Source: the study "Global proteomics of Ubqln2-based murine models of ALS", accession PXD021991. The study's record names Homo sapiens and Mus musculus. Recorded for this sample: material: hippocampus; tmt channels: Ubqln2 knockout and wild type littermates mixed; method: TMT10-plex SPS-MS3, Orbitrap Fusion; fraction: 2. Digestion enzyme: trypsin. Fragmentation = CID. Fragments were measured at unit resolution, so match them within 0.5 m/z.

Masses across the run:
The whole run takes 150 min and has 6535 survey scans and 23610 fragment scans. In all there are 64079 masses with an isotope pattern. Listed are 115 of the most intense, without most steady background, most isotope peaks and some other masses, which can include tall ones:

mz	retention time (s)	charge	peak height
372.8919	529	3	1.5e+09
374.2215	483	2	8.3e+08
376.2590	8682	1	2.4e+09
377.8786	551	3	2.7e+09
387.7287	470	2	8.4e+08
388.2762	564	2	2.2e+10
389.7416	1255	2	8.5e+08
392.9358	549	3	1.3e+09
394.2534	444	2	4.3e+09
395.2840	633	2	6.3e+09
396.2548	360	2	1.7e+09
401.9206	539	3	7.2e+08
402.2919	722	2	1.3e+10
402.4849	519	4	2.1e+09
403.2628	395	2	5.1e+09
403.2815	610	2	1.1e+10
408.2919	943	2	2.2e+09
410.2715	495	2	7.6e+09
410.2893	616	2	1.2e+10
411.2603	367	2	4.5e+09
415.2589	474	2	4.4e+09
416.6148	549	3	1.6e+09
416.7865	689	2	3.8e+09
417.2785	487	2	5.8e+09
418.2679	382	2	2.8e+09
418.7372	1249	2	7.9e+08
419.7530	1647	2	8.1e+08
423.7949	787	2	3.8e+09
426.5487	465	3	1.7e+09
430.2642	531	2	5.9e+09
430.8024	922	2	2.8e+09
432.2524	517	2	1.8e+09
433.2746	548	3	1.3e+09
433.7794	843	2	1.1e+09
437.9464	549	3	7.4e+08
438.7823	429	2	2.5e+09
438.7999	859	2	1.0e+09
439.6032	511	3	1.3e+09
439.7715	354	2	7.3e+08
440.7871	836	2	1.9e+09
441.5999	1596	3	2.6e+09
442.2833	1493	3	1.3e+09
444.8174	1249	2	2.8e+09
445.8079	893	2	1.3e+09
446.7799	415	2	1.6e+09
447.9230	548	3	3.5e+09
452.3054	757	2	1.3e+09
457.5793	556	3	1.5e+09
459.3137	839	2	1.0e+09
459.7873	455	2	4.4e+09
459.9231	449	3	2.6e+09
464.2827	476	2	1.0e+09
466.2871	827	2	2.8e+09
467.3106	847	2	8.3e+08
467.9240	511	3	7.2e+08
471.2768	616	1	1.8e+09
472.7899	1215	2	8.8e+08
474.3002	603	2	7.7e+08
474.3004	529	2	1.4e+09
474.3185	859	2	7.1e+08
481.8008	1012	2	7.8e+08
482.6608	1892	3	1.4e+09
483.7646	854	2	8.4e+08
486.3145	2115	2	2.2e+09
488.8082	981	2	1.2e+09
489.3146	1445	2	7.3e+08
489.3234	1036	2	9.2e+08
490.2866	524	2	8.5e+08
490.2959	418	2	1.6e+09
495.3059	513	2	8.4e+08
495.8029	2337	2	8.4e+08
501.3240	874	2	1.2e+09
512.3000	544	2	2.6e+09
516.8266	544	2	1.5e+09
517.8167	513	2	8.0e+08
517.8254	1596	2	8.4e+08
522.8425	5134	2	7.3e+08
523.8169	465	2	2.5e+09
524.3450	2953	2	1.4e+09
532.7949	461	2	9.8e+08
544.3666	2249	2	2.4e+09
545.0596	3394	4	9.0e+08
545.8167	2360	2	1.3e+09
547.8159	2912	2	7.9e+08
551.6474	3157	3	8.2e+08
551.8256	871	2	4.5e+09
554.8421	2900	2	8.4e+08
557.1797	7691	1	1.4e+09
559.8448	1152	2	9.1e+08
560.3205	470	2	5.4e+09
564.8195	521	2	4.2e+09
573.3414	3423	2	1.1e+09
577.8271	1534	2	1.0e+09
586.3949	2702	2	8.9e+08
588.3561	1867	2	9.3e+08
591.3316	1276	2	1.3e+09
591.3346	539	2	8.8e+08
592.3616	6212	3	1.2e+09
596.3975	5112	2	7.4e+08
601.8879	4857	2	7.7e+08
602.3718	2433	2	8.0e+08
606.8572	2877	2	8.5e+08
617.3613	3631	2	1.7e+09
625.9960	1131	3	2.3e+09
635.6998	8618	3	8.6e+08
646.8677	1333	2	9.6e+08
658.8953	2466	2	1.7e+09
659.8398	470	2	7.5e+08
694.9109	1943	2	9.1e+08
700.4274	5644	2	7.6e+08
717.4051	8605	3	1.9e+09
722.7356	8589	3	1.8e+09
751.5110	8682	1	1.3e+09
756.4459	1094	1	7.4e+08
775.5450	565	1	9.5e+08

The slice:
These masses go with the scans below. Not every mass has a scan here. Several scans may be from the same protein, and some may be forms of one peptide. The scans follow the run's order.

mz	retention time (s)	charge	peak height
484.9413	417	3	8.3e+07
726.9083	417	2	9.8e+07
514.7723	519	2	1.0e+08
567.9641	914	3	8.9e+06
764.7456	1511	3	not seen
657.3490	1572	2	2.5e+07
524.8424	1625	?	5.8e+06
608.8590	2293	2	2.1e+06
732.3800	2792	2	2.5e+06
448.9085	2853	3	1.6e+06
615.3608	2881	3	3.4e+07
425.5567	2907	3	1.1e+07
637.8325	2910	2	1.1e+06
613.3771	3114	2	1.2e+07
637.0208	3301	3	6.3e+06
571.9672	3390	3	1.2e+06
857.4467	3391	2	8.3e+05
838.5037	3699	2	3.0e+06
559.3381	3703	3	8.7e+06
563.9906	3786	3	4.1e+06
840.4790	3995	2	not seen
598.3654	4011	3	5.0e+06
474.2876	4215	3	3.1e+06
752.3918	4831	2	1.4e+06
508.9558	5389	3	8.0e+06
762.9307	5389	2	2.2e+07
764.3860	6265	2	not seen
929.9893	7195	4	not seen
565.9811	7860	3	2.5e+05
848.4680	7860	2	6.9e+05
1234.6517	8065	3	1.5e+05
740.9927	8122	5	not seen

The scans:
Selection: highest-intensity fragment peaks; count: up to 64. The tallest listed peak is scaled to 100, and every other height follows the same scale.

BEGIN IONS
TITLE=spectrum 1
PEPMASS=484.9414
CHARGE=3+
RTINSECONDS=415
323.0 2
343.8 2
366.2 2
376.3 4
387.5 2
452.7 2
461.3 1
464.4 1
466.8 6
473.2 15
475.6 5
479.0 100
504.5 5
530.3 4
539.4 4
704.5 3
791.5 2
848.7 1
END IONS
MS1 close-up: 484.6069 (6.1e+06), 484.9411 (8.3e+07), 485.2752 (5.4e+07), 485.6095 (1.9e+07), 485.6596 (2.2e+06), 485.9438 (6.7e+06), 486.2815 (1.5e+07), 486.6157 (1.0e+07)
Peak annotations: prec-H2O+++ at 479.0, b8++ at 475.6, y2+ at 504.5, y1+ at 376.3, b9++ at 539.4, b9-H2O++ at 530.3, b5+ at 704.5, b6+ at 791.5, b7+ at 848.7
Peptide: (+229.16)-GSQTTSGTQK(+229.16)
ID confidence: near certain, 99%
Source protein: Protein piccolo (Pclo, Q9QYX7)

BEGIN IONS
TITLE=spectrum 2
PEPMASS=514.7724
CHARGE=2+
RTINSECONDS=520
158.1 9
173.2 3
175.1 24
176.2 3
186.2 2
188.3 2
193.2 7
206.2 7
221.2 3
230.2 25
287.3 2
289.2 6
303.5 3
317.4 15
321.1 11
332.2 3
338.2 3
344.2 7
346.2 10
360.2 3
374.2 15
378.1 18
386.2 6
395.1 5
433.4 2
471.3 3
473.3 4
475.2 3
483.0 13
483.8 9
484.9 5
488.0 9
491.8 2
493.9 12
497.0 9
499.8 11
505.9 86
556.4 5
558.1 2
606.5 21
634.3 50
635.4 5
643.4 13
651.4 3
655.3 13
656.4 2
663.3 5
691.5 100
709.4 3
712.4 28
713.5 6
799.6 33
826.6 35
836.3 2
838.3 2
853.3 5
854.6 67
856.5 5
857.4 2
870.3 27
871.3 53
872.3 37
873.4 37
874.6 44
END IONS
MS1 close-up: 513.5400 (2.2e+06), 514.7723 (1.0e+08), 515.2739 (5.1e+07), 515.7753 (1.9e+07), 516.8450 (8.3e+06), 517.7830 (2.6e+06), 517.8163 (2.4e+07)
Peak annotations: b5+ at 691.5, prec-H2O++ at 505.9, b6+ at 854.6, b4+ at 634.3, y6+ at 712.4, y1+ at 175.1, y3-NH3+ at 378.1, b2+ at 374.2, y5+ at 655.3, y2-NH3+ at 321.1, a2+ at 346.2, y1-NH3+ at 158.1, a1+ at 289.2, y6+ M+1 at 713.5, a5+ at 663.3, b4+ M+1 at 635.4, y3+ at 395.1, y2+ at 338.2, b3+ at 471.3, y5+ M+1 at 656.4, b6-H2O+ at 836.3
Peptide: (+229.16)-SGPYGYR
ID confidence: near certain, 99%
Source protein: Protein piccolo (Pclo, Q9QYX7)

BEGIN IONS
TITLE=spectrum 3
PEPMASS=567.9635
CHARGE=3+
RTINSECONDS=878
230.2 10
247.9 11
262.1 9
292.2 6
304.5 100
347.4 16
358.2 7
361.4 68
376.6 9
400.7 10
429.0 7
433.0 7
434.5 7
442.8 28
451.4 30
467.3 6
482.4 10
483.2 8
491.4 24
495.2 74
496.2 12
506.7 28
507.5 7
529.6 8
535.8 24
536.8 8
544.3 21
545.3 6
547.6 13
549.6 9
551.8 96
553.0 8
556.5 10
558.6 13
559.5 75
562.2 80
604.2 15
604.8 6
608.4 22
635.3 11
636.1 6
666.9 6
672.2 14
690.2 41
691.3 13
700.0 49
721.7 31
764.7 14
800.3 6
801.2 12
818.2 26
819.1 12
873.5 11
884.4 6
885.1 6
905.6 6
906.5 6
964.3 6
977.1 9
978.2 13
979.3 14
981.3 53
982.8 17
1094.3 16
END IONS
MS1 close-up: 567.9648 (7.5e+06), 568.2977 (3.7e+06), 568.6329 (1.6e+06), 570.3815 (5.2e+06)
Peak annotations: b3++ at 304.5, y4+ at 562.2, b2+ at 495.2, b4++ at 361.4, y7+ at 981.3, b9++ at 700.0, y5+ at 690.2, b6++ at 506.7, b5++ at 442.8, y6+ at 818.2, y7++ at 491.4, b3+ at 608.4, y8+ at 1094.3, y9++ at 604.2, b10++ at 764.7, y5+ M+1 at 691.3, y8++ at 547.6, y6+ M+1 at 819.1, b2+ M+1 at 496.2, b8++ at 635.3, y6-H2O++ at 400.7, y3+ at 433.0, b1+ at 358.2, y6-H2O+ at 800.3, a2+ at 467.3, b5+ at 884.4, y7-NH3+ at 964.3
Peptide: (+229.16)-QHLLYQQEEER
ID confidence: near certain, 99%
Source protein: Protein piccolo (Pclo, Q9QYX7)

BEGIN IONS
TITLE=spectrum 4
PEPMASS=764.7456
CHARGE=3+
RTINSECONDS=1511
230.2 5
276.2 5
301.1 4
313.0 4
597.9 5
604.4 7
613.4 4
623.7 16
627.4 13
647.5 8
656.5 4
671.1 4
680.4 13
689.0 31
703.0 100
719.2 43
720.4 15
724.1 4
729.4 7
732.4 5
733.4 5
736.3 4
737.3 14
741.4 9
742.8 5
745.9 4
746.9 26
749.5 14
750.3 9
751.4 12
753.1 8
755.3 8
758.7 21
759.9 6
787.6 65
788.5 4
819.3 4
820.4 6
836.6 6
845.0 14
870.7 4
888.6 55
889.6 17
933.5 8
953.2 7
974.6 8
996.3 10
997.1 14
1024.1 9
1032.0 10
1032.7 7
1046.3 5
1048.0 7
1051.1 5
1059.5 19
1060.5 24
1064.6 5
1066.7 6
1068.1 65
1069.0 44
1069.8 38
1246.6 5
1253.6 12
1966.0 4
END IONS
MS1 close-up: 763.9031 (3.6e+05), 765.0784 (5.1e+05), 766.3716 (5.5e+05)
Peak annotations: b9++ at 703.0, y14++ at 787.6, y10+ at 888.6, b5+ at 719.2, prec-H2O+++ at 758.7, b18++ at 1059.5, y10+ M+1 at 889.6, y11++ at 623.7, b5+ M+1 at 720.4, y13++ at 737.3, y15++ at 845.0, y12++ at 680.4, b10++ at 751.4, y18++ at 996.3, b17++ at 1024.1, b7+ at 933.5, y7+ at 647.5, b16++ at 974.6, y17++ at 953.2, b4+ at 604.4, b6+ at 820.4, b1+ at 301.1
Peptide: (+229.16)-ASSEDTLNK(+229.16)PGSASSGVAR
ID confidence: near certain, 99%
Source protein: Cytospin-B (Specc1, Q5SXY1)

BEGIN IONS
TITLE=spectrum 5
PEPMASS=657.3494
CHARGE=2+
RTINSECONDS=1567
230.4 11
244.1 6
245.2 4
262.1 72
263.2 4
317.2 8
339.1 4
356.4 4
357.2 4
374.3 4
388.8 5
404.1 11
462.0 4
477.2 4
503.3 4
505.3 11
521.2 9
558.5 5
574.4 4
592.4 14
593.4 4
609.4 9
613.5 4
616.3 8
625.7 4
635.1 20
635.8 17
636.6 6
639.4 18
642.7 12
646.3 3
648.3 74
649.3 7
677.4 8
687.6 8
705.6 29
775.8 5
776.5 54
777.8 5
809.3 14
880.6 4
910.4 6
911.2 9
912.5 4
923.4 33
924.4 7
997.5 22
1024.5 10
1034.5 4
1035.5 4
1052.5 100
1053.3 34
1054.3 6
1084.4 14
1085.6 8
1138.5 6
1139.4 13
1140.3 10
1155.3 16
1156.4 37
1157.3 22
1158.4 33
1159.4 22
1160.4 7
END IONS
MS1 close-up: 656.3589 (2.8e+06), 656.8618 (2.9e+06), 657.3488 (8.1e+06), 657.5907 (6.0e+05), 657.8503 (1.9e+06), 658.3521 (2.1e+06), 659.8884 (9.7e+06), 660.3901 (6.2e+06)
Peak annotations: b8+ at 1052.5, prec-H2O++ at 648.3, y2+ at 262.1, b6+ at 776.5, b8+ M+1 at 1053.3, b7+ at 923.4, b5+ at 705.6, y9+ at 997.5, b4+ at 592.4, y7+ at 809.3, b9+ at 1139.4, b2+ at 404.1, b3+ at 505.3, b9+ M+1 at 1140.3, a8+ at 1024.5, y5+ at 609.4, y4-NH3+ at 521.2, a5+ at 677.4, b5-H2O+ at 687.6, b1+ at 317.2, b7+ M+1 at 924.4, y2-H2O+ at 244.1, y8+ at 910.4, b4+ M+1 at 593.4, a3+ at 477.2, b8-H2O+ at 1034.5, b4-H2O+ at 574.4
Peptide: (+229.16)-SSTSLAFESR
ID confidence: near certain, 99%
Source protein: Cytospin-B (Specc1, Q5SXY1)

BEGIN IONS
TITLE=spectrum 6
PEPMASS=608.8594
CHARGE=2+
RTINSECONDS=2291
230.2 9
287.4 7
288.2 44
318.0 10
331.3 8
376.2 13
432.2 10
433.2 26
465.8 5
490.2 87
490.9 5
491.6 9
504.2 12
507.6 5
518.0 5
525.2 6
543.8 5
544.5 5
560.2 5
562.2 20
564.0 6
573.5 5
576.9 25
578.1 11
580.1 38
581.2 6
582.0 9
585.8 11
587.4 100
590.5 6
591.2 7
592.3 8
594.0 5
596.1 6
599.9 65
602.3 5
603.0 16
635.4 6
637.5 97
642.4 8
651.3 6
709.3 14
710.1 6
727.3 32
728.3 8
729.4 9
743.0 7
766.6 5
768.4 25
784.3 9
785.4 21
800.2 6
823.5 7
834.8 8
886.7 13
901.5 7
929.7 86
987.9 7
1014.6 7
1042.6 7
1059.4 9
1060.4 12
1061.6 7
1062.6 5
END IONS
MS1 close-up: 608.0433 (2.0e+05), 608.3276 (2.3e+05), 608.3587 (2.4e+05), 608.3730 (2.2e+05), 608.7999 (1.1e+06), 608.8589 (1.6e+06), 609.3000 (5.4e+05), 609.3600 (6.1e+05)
Peak annotations: b7+ at 929.7, prec-H2O++ at 599.9, y2+ at 288.2, y7-NH3+ at 768.4, y7+ at 785.4, y8+ at 886.7, b2+ at 432.2, b5+ at 729.4, b4+ at 642.4, b1+ at 331.3, a8+ at 1014.6, b8+ at 1042.6, a7+ at 901.5
Peptide: (+229.16)-TTPLSAEIR
ID confidence: near certain, 99%
Source protein: Autism susceptibility gene 2 protein homolog (Auts2, A0A087WPF7)

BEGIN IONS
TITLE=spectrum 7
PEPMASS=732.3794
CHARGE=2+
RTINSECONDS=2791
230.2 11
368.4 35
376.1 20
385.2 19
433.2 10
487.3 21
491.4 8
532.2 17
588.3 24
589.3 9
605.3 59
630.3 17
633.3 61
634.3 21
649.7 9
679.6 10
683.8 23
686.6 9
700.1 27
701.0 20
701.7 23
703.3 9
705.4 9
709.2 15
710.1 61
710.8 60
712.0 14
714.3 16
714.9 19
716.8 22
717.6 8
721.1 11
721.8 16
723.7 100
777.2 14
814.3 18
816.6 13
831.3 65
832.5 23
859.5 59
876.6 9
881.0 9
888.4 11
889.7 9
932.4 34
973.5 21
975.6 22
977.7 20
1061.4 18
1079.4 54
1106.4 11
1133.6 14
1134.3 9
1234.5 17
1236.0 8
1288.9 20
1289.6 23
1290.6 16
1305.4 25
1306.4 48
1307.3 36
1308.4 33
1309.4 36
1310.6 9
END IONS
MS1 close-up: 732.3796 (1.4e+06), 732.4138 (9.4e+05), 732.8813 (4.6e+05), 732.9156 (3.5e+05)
Peak annotations: prec-H2O++ at 723.7, b5+ at 831.3, y5+ at 633.3, b3+ at 605.3, y7+ at 859.5, b7+ at 1079.4, b6+ at 932.4, b3-NH3+ at 588.3, b9+ at 1289.6, b5+ M+1 at 832.5, y5+ M+1 at 634.3, y8+ at 973.5, y8++ at 487.3, y3+ at 385.2, b5-NH3+ at 814.3, b7-H2O+ at 1061.4, y4+ at 532.2, b9+ M+1 at 1290.6, y9+ at 1133.6, b3-NH3+ M+1 at 589.3, b2+ at 491.4
Peptide: (+229.16)-TC(+57.02)NPETFPLR
ID confidence: near certain, 99%
Source protein: Choline transporter-like protein 2 (Slc44a2, Q8BY89)

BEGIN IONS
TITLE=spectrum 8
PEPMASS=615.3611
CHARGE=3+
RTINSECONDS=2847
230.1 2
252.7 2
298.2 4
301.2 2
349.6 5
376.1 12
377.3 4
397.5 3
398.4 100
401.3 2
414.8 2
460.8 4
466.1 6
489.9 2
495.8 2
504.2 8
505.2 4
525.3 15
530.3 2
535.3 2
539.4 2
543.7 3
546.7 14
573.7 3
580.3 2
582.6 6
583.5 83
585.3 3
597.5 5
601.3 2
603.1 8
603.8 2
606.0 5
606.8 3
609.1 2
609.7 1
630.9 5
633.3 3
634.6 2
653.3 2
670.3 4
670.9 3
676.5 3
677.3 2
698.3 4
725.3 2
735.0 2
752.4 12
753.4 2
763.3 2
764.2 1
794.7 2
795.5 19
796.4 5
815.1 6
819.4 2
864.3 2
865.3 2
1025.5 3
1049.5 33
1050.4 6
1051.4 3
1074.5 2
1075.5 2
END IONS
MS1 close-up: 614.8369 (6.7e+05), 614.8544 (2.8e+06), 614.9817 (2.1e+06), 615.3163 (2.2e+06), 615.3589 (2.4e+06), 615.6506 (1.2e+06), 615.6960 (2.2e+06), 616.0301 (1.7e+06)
Peak annotations: y5++ at 398.4, b9+ at 1049.5, y5+ at 795.5, b9++ at 525.3, y8++ at 546.7, b6+ at 752.4, y1+ at 376.1, y2+ at 504.2, b9+ M+1 at 1050.4, y5+ M+1 at 796.4, y4++ at 349.6, y10++ at 630.9, y1+ M+1 at 377.3, b8++ at 460.8, y2+ M+1 at 505.2, y4+ at 698.3, b12++ at 670.9, b13++ at 735.0, b6+ M+1 at 753.4, y3+ at 601.3
Peptide: (+229.16)-ASPVPAPAEPPPQK(+229.16)
ID confidence: near certain, 99%
Source protein: Protein piccolo (Pclo, Q9QYX7)

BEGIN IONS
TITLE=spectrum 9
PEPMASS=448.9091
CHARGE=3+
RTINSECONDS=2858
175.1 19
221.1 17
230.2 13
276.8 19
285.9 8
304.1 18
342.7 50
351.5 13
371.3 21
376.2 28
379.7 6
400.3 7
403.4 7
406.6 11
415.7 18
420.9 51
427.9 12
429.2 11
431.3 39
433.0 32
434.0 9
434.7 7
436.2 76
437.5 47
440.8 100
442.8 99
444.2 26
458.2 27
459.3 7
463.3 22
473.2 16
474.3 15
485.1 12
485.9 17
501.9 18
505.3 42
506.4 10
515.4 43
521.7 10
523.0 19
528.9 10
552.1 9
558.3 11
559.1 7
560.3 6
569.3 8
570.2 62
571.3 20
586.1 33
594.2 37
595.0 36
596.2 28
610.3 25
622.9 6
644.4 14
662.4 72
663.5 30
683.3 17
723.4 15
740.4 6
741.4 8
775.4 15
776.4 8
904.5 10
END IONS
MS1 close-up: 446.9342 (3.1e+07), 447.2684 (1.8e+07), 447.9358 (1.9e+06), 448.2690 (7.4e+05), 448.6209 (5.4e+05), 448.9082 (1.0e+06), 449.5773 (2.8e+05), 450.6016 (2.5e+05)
Peak annotations: prec-H2O+++ at 442.8, b4+ at 662.4, y4+ at 570.2, b3+ at 515.4, b8++ at 586.1, b4+ M+1 at 663.5, b2+ at 458.2, y4+ M+1 at 571.3, y1+ at 175.1, y6++ at 415.7, y8++ at 501.9, y2+ at 304.1, y5+ at 683.3, b5+ at 775.4, b7++ at 521.7, b6+ at 904.5, y4++ at 285.9, b5+ M+1 at 776.4, b2+ M+1 at 459.3
Peptide: (+229.16)-LN(+0.98)GFLEHER
ID confidence: near certain, 99%
Source protein: Cytospin-B (Specc1, Q5SXY1)

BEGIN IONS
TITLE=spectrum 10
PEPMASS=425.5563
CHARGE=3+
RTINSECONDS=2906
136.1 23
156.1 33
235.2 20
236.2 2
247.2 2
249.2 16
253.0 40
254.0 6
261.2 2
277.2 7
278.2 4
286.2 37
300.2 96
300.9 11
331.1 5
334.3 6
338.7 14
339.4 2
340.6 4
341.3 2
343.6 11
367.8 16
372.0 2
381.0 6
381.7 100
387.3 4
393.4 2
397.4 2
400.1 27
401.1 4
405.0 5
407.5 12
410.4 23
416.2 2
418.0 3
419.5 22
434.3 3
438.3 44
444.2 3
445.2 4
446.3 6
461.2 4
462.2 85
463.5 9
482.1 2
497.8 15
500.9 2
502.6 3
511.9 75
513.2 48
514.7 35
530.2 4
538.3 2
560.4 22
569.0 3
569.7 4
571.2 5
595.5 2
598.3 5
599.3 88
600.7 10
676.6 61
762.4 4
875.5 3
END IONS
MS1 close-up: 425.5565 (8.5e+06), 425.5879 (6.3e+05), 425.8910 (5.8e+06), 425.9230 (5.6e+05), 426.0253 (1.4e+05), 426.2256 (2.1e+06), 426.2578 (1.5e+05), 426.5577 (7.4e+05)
Peak annotations: b4++ at 381.7, b3++ at 300.2, b3+ at 599.3, b2+ at 462.2, b6++ at 511.9, y4+ at 513.2, b5++ at 438.3, y2+ at 253.0, y1+ at 156.1, y3+ at 400.1, immonium Y at 136.1, prec-H2O+++ at 419.5, b7++ at 560.4, y2-H2O+ at 235.2, y5++ at 338.7, y6++ at 407.5, a3+ at 571.2, b1+ at 331.1, b4+ at 762.4, y3+ M+1 at 401.1, b5+ at 875.5, a2+ at 434.3, b2-H2O+ at 444.2
Peptide: (+229.16)-TMHYIFPH
ID confidence: near certain, 99%
Source protein: Protein piccolo (Pclo, Q9QYX7)

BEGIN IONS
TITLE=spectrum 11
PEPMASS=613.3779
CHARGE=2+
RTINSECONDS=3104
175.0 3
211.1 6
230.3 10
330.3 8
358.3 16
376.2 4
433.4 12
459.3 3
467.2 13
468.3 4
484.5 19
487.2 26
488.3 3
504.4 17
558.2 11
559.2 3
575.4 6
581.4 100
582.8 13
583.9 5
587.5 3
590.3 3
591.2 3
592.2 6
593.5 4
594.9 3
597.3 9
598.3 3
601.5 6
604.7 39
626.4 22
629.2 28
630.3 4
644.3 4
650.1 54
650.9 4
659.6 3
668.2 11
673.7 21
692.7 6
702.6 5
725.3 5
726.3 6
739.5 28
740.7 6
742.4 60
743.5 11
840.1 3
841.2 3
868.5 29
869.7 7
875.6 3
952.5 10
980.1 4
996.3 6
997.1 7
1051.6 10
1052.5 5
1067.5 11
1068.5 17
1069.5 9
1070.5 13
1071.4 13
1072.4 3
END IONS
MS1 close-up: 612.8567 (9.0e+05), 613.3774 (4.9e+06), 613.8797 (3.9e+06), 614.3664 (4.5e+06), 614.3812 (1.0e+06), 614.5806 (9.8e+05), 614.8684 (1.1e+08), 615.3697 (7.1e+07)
Peak annotations: b5+ at 742.4, prec-H2O++ at 604.7, y8+ at 868.5, b4+ at 629.2, y7+ at 739.5, b2+ at 487.2, y4+ at 484.5, b1+ at 358.3, y4-NH3+ at 467.2, y6+ at 668.2, b5+ M+1 at 743.5, b3+ at 558.2, b8+ at 1051.6, b7+ at 952.5, y5+ at 597.3, a1+ at 330.3, y7+ M+1 at 740.7, b8+ M+1 at 1052.5, b5-NH3+ at 725.3, y4-NH3+ M+1 at 468.3, b4+ M+1 at 630.3, b3+ M+1 at 559.2, y1+ at 175.0, y5+ M+1 at 598.3, b2+ M+1 at 488.3, a2+ at 459.3
Peptide: (+229.16)-QEAAIPLVR
ID confidence: near certain, 99%
Source protein: Ras GTPase-activating protein 3 (Rasa3, Q60790)

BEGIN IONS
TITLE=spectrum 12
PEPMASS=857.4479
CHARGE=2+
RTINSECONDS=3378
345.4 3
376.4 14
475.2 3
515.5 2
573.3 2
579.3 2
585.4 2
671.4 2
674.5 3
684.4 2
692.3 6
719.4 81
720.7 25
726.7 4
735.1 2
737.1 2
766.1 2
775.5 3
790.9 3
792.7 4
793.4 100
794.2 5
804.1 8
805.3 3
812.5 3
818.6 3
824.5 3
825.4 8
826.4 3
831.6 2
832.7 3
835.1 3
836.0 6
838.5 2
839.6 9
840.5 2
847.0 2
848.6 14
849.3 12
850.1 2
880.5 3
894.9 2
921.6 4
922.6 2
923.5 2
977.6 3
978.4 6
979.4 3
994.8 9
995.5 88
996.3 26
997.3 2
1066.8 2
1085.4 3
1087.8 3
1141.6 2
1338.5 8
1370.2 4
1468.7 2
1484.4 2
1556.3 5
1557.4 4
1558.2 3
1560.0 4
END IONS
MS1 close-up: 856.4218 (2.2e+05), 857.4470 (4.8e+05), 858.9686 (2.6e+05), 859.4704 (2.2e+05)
Peak annotations: b5+ at 793.4, b7+ at 995.5, y4+ at 719.4, b7+ M+1 at 996.3, prec-H2O++ at 848.6, y1+ at 376.4, b10+ at 1338.5, b7-NH3+ at 978.4, b5+ M+1 at 794.2, y6+ at 921.6, b6+ at 880.5, y2+ at 475.2, b5-H2O+ at 775.5, b7-NH3+ M+1 at 979.4, b7-H2O+ at 977.6, y8+ at 1141.6, b3+ at 573.3, y6+ M+1 at 922.6
Peptide: (+229.16)-DNNGYSDPFVK(+229.16)
ID confidence: near certain, 99%
Source protein: Protein piccolo (Pclo, Q9QYX7)

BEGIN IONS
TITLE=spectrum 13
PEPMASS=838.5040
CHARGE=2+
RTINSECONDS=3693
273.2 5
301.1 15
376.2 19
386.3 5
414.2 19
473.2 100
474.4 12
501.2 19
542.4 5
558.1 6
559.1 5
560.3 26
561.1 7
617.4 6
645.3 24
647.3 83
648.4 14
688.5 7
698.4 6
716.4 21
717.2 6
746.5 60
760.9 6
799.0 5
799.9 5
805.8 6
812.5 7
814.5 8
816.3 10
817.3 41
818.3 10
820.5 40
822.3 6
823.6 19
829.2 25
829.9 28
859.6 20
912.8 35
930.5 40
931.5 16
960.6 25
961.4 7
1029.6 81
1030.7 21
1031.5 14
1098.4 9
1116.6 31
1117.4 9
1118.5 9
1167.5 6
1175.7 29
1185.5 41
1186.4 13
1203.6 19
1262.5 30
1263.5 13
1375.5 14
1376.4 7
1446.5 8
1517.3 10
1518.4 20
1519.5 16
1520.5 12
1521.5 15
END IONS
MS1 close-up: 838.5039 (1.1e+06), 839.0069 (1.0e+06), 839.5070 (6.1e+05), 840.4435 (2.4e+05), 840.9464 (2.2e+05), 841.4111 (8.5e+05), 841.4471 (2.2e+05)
Peak annotations: y2+ or a3+ at 473.2, y4+ at 647.3, b9+ at 1029.6, y5+ at 746.5, b7+ at 817.3, b8+ at 930.5, b10+ at 1116.6, y10+ at 1175.7, y3+ at 560.3, y7+ at 960.6, b5+ at 645.3, b9+ M+1 at 1030.7, b6+ at 716.4, y6+ at 859.6, y1+ at 376.2, b11+ at 1203.6, b3+ at 501.2, b2+ at 414.2, b8+ M+1 at 931.5, b1+ at 301.1, y4+ M+1 at 648.4, b7+ M+1 at 818.3, b10+ M+1 at 1117.4, y12++ at 688.5, y3+ M+1 at 561.1, a5+ at 617.4, b6-H2O+ at 698.4, b6+ M+1 at 717.2, a2+ at 386.3, y3-H2O+ at 542.4, a1+ at 273.2
Peptide: (+229.16)-ALSGSATLVSSPK(+229.16)
ID confidence: near certain, 99%
Source protein: Transmembrane and coiled-coil domains protein 2 (Tmcc2, Q80W04)

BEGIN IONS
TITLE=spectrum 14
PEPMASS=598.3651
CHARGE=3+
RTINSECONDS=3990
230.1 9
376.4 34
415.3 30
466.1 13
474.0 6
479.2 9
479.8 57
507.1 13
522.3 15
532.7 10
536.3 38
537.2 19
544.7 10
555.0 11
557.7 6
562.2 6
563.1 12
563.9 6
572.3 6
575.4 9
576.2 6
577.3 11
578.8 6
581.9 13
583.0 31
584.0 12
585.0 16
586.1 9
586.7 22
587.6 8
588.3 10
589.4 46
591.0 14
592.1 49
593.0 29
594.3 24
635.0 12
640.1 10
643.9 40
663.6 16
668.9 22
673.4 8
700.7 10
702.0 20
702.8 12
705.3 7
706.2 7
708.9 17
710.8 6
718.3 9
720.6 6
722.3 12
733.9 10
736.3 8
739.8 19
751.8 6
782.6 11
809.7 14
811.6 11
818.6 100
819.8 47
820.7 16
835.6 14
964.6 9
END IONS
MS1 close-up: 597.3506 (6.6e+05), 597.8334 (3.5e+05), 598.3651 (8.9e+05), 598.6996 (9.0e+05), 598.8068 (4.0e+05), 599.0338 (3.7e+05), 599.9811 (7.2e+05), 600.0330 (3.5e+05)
Peak annotations: b4++ at 479.8, b7++ at 643.9, b5++ at 536.3, y1+ at 376.4, b3++ at 415.3, y3+ at 594.3, y5+ at 835.6, b7-H2O++ at 635.0, y4+ at 722.3, b3-H2O+ at 811.6, b2+ or b8-H2O++ at 700.7, y6+ at 964.6, y6-H2O++ at 474.0
Peptide: (+229.16)-K(+229.16)LEELQSMK(+229.16)
ID confidence: near certain, 99%
Source protein: Protein piccolo (Pclo, Q9QYX7)

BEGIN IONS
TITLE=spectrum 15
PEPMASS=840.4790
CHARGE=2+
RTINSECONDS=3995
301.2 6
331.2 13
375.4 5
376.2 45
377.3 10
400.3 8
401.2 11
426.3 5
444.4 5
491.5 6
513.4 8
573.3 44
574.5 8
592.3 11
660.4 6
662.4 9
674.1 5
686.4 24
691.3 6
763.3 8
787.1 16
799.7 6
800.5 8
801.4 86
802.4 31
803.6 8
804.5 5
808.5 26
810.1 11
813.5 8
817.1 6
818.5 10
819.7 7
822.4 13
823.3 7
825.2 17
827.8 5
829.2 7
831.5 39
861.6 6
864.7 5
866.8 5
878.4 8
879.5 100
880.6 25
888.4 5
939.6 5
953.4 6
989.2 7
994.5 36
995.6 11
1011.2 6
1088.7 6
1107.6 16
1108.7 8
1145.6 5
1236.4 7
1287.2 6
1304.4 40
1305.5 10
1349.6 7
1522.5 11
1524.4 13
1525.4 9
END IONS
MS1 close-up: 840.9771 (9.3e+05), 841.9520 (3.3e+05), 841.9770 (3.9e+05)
Peak annotations: y6+ at 879.5, b5+ at 801.4, y1+ at 376.2, b3+ at 573.3, b10+ at 1304.4, prec-H2O++ at 831.5, y7+ at 994.5, b5+ M+1 at 802.4, y6+ M+1 at 880.6, b4+ at 686.4, y8+ at 1107.6, b1+ at 331.2, y3+ at 592.3, y7+ M+1 at 995.6, y1+ M+1 at 377.3, b10+ M+1 at 1305.5, b3+ M+1 at 574.5, y8+ M+1 at 1108.7, y10+ at 1349.6, y4+ at 691.3, b8+ at 1088.7, b2+ at 444.4, b6+ at 888.4, b2-H2O+ at 426.3
Peptide: (+229.16)-TIELN(+0.98)STVTDK(+229.16)
ID confidence: near certain, 99%
Source protein: Protein piccolo (Pclo, Q9QYX7)

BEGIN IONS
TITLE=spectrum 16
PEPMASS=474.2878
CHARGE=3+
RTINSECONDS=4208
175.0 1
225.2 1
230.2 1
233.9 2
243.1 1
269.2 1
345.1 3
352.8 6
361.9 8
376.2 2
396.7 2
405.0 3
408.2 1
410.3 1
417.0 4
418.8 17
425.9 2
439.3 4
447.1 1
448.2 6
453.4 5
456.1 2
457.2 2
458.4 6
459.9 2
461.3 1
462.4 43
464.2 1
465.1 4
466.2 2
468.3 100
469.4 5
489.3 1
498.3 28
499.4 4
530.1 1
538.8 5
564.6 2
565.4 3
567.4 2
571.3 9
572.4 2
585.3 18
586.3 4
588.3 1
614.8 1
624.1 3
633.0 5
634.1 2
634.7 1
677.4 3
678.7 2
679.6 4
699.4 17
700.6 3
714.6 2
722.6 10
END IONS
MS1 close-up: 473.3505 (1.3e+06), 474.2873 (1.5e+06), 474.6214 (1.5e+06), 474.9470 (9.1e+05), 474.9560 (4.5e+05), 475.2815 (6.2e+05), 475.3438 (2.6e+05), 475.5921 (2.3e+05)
Peak annotations: prec-H2O+++ at 468.3, b6++ at 462.4, y4+ at 498.3, y5+ at 585.3, b5++ at 418.8, b4+ at 699.4, y6+ at 722.6, b3+ at 571.3, y6++ at 361.9, y9++ at 538.8, y4+ M+1 at 499.4, y5+ M+1 at 586.3, b1+ at 345.1, b4+ M+1 at 700.6, y7++ at 425.9, b3+ M+1 at 572.4
Peptide: (+229.16)-DLLQHSPLLR
ID confidence: near certain, 99%
Source protein: Leucine-rich repeat and transmembrane domain-containing protein 2 (Lrtm2, Q8BGX3)

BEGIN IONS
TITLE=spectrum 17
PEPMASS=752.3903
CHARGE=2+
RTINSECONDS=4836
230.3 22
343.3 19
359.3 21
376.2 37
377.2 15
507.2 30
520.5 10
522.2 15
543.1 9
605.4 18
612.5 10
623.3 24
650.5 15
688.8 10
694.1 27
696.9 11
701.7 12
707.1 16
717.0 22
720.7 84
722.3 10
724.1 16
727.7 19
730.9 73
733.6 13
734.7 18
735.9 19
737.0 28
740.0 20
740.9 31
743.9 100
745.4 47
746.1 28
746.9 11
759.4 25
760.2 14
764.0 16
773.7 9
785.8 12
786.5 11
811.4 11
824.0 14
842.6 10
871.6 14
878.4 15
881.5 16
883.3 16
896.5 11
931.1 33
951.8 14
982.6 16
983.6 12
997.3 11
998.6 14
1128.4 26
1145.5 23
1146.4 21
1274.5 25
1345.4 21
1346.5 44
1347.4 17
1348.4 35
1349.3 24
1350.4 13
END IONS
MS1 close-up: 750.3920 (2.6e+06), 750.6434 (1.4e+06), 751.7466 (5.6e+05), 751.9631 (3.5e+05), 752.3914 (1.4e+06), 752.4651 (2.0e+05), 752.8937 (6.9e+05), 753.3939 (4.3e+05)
Peak annotations: y1+ at 376.2, y2+ at 507.2, b7+ at 1128.4, b3+ at 623.3, y7+ at 1145.5, b1+ or y1-NH3+ at 359.3, y6+ at 982.6, y5+ at 881.5, b2+ at 522.2, y6+ M+1 at 983.6, b5+ at 811.4, b6+ at 997.3
Peptide: (+229.16)-EYTMGWMK(+229.16)
ID confidence: likely, 80%
Source protein: NAD-dependent protein deacetylase sirtuin-2 (Sirt2, Q8VDQ8), if the peptide is right

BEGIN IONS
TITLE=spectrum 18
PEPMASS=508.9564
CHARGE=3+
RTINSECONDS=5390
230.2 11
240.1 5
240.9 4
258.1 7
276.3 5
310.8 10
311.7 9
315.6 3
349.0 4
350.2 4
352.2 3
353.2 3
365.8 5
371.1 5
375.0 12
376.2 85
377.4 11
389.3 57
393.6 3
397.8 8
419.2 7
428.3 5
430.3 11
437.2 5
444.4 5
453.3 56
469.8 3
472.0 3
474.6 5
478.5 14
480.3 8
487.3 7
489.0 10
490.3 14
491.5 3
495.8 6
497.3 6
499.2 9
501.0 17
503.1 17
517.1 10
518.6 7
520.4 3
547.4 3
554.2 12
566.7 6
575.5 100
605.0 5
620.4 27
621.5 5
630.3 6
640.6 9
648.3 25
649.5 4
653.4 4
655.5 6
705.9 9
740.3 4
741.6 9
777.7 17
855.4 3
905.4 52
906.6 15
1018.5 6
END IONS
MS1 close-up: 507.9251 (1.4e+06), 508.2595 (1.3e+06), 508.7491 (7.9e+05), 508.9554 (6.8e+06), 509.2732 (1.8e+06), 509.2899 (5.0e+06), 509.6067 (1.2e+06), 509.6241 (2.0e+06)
Peak annotations: b8++ at 575.5, y1+ at 376.2, b5++ at 389.3, b6++ at 453.3, b6+ at 905.4, y3+ at 620.4, b4+ at 648.3, prec-H2O+++ at 503.1, b7-H2O++ at 501.0, b6+ M+1 at 906.6, y2-NH3+ at 490.3, y4++ at 375.0, b2+ at 430.3, y1+ M+1 at 377.4, y3++ at 310.8, b3-H2O+ at 499.2, b7+ at 1018.5, b4-H2O+ at 630.3, y8++ at 605.0, y3+ M+1 at 621.5, b4+ M+1 at 649.5, y2-NH3+ M+1 at 491.5
Peptide: (+229.16)-SISMEQLMK(+229.16)
ID confidence: near certain, 99%
Source protein: Protein piccolo (Pclo, Q9QYX7)

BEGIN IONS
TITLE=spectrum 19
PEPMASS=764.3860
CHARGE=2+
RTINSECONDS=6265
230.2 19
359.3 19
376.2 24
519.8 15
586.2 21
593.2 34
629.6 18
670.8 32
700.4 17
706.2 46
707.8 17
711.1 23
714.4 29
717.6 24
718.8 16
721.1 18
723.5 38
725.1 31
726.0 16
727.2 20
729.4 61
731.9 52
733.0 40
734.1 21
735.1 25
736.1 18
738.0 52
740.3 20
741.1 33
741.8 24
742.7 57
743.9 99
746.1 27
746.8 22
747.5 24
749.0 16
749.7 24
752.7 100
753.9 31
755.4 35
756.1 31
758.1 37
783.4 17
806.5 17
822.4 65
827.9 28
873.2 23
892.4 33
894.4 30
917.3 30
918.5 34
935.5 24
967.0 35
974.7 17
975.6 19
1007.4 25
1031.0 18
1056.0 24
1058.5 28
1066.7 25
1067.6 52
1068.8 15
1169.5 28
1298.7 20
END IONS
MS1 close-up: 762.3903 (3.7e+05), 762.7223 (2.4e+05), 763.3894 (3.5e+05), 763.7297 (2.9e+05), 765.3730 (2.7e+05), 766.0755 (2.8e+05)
Peak annotations: y6+ at 822.4, b4+ at 706.2, prec-H2O++ at 755.4, b3+ at 593.2, prec-NH3++ at 756.1, y5+ at 725.1, y9+ at 1169.5, b7+ at 1007.4, y7+ at 935.5, b1+ at 359.3, y5+ M+1 at 726.0
Peptide: (+229.16)-EYALPFGWC(+57.02)R
ID confidence: very likely, 90%
Source protein: Neuralized-like protein 4 (Neurl4, Q5NCX5)

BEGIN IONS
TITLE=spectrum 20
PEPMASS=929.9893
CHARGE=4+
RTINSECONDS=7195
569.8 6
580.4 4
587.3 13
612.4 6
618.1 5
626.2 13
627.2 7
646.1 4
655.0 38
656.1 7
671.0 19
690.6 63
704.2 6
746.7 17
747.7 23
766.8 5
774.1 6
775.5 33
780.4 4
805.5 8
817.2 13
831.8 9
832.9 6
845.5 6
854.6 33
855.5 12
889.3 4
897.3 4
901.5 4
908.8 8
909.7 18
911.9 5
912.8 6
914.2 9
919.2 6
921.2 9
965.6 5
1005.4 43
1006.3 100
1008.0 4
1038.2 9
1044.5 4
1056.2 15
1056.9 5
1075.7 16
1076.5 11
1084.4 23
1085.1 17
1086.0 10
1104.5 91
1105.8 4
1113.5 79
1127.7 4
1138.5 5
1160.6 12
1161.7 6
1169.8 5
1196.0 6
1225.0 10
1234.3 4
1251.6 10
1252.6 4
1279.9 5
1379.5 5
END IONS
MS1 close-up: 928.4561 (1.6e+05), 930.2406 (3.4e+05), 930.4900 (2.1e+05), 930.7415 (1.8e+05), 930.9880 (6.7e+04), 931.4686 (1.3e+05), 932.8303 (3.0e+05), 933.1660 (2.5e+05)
Peak annotations: y20++ at 1113.5, y7+ or y17++ at 1005.4, b11++ at 655.0, b16++ at 854.6, b14++ at 775.5, y19++ at 1084.4, y19-H2O++ at 1075.7, y18++ at 1056.2, y3+ at 587.3, b10++ at 626.2, y21-H2O++ at 1160.6, b10+ at 1251.6, b5+ at 704.2, b9+ at 1138.5, b12+ at 1379.5, y21++ at 1169.8, y8-H2O+ at 1044.5, b10+ M+1 at 1252.6, y9++ at 580.4
Peptide: (+229.16)-FGQAATM(+15.99)EGIGAIGGTPPAFNRPAPGAEFAPNK(+229.16)
ID confidence: very likely, 90%
Source protein: Non-POU domain-containing octamer-binding protein (Nono, Q99K48)

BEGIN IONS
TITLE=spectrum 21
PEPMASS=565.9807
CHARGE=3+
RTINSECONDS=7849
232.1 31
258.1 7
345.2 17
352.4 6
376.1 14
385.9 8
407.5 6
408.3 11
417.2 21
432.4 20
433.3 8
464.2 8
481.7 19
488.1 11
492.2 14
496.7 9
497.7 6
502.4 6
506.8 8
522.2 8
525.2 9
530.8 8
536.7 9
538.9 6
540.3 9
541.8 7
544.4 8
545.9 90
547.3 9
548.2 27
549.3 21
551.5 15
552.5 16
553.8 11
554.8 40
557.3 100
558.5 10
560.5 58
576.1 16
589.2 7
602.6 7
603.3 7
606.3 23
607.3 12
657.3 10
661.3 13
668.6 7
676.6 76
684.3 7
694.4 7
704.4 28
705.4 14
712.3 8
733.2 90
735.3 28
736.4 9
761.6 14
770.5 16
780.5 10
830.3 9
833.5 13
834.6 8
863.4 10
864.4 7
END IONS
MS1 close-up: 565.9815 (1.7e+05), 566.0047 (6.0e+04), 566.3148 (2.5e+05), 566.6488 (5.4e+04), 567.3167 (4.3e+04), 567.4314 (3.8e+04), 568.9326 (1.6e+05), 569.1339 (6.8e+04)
Peak annotations: b3+ at 557.3, b7++ at 545.9, b10++ at 733.2, b9++ at 676.6, y2+ at 232.1, y6+ at 735.3, b4+ at 704.4, y5+ at 606.3, y7++ at 432.4, b6++ at 481.7, y3+ at 345.2, b4+ M+1 at 705.4, y4+ at 492.2, b11++ at 761.6, b5+ at 833.5, y7+ at 863.4, y8++ at 496.7, b7-H2O++ at 536.7, y6+ M+1 at 736.4, b5+ M+1 at 834.6, y5-NH3+ at 589.2, y7+ M+1 at 864.4
Peptide: (+229.16)-LTIFEQENFLGR
ID confidence: near certain, 99%
Source protein: Beta-crystallin A4 (Cryba4, Q9JJV0)

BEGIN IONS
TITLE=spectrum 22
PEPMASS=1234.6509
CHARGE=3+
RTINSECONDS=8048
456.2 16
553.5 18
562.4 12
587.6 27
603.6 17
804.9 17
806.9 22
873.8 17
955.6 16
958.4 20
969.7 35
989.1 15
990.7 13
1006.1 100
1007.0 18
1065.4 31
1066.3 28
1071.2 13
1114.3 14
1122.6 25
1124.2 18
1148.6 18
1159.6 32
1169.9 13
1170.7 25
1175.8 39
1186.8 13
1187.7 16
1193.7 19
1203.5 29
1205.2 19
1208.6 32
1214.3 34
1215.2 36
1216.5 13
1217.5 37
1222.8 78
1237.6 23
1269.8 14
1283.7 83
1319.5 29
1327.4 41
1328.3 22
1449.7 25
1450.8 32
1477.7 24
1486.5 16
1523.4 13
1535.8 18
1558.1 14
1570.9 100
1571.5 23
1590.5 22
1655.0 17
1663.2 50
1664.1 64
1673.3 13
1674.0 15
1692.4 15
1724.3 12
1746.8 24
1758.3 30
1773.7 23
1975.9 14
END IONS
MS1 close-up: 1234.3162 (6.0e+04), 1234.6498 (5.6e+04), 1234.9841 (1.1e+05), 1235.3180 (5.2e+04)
Peak annotations: y30++ at 1570.9, y17++ at 1006.1, b32++ at 1664.1, y32++ at 1663.2, y11+ at 1327.4, y9+ at 1159.6, b8+ at 1065.4, y25++ at 1319.5, b9+ at 1122.6, b28++ or y27++ at 1449.7, y11+ M+1 at 1328.3, b30++ at 1558.1, y21++ at 1169.9, b3+ at 562.4
Peptide: (+229.16)-FGQAATMEGIGAIGGTPPAFN(+0.98)RPAPGAEFAPNK(+229.16)
ID confidence: long shot, 30%
Other candidates: (+229.16)-FGQAATMEGIGAIGGTPPAFNRPAPGAEFAPNK(+229.16) via the M+1 peak (long shot, 30%)
Source protein: Non-POU domain-containing octamer-binding protein (Nono, Q99K48), if the peptide is right

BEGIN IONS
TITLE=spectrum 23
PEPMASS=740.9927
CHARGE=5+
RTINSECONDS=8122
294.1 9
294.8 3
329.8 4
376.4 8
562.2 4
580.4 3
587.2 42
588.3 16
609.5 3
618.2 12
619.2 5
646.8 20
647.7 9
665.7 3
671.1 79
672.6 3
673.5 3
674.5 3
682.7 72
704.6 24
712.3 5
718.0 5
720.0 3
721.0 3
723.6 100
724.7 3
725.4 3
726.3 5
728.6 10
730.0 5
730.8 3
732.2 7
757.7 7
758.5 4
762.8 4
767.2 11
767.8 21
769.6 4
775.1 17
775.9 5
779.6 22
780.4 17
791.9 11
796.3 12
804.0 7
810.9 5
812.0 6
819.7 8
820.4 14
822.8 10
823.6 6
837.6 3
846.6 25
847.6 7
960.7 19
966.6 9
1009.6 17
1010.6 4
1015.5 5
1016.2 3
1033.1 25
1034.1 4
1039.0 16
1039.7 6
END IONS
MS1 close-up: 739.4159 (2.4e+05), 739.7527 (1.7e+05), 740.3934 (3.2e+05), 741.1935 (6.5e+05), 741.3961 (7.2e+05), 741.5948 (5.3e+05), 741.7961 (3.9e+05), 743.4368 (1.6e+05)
Peak annotations: y19+++ at 723.6, y17+++ at 671.1, b12++ at 682.7, y3+ at 587.2, b16++ at 846.6, y18+++ or b5+ at 704.6, y3+ M+1 at 588.3, y23+++ at 822.8, y1+ at 376.4, b3+ at 562.2
Peptide: (+229.16)-FGQAATMEGIGAIGGTPPAFNRPAPGAEFAPNK(+229.16)
ID confidence: very likely, 90%
Source protein: Non-POU domain-containing octamer-binding protein (Nono, Q99K48)

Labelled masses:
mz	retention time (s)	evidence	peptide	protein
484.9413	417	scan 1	(+229.16)-GSQTTSGTQK(+229.16)	Pclo
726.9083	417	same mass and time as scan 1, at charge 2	(+229.16)-GSQTTSGTQK(+229.16)	Pclo
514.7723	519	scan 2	(+229.16)-SGPYGYR	Pclo
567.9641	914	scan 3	(+229.16)-QHLLYQQEEER	Pclo
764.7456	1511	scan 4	(+229.16)-ASSEDTLNK(+229.16)PGSASSGVAR	Specc1
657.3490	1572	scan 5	(+229.16)-SSTSLAFESR	Specc1
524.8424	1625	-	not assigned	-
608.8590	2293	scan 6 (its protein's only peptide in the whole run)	(+229.16)-TTPLSAEIR	Auts2 (rests on one peptide)
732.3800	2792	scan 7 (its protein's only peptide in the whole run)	(+229.16)-TC(+57.02)NPETFPLR	Slc44a2 (rests on one peptide)
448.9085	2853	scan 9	(+229.16)-LN(+0.98)GFLEHER	Specc1
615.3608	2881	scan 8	(+229.16)-ASPVPAPAEPPPQK(+229.16)	Pclo
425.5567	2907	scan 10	(+229.16)-TMHYIFPH	Pclo
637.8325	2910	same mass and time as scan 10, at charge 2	(+229.16)-TMHYIFPH	Pclo
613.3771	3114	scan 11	(+229.16)-QEAAIPLVR	Rasa3
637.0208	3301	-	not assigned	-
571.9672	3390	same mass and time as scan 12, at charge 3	(+229.16)-DNNGYSDPFVK(+229.16)	Pclo
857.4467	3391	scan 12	(+229.16)-DNNGYSDPFVK(+229.16)	Pclo
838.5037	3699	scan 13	(+229.16)-ALSGSATLVSSPK(+229.16)	Tmcc2
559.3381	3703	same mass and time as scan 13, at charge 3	(+229.16)-ALSGSATLVSSPK(+229.16)	Tmcc2
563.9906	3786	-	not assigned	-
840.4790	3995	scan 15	(+229.16)-TIELN(+0.98)STVTDK(+229.16)	Pclo
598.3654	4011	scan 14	(+229.16)-K(+229.16)LEELQSMK(+229.16)	Pclo
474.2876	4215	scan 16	(+229.16)-DLLQHSPLLR	Lrtm2
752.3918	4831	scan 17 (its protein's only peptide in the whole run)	(+229.16)-EYTMGWMK(+229.16) (uncertain)	Sirt2, if the peptide is right (rests on one peptide)
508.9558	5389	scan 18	(+229.16)-SISMEQLMK(+229.16)	Pclo
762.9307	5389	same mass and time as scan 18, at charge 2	(+229.16)-SISMEQLMK(+229.16)	Pclo
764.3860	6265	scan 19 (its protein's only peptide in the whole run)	(+229.16)-EYALPFGWC(+57.02)R	Neurl4 (rests on one peptide)
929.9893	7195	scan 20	(+229.16)-FGQAATM(+15.99)EGIGAIGGTPPAFNRPAPGAEFAPNK(+229.16)	Nono
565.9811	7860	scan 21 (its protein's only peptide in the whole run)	(+229.16)-LTIFEQENFLGR	Cryba4 (rests on one peptide)
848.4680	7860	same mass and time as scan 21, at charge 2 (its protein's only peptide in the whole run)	(+229.16)-LTIFEQENFLGR	Cryba4 (rests on one peptide)
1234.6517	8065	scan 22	(+229.16)-FGQAATMEGIGAIGGTPPAFN(+0.98)RPAPGAEFAPNK(+229.16) (only a guess)	Nono, if the peptide is right
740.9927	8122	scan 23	(+229.16)-FGQAATMEGIGAIGGTPPAFNRPAPGAEFAPNK(+229.16)	Nono

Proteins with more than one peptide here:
- Scans 1, 2, 3, 8, 10, 12, 14, 15 and 18: 9 peptides of Protein piccolo (Pclo, Q9QYX7). These scans cover residues 1072-1085, 1604-1614, 2908-2914, 3185-3204, 3637-3646, 4415-4422, 4651-4661 and 4704-4712 of its 5068 residues.
- Scans 4, 5 and 9: 3 peptides of Cytospin-B (Specc1, Q5SXY1). These scans cover residues 37-46, 53-71 and 518-526 of its 1067 residues.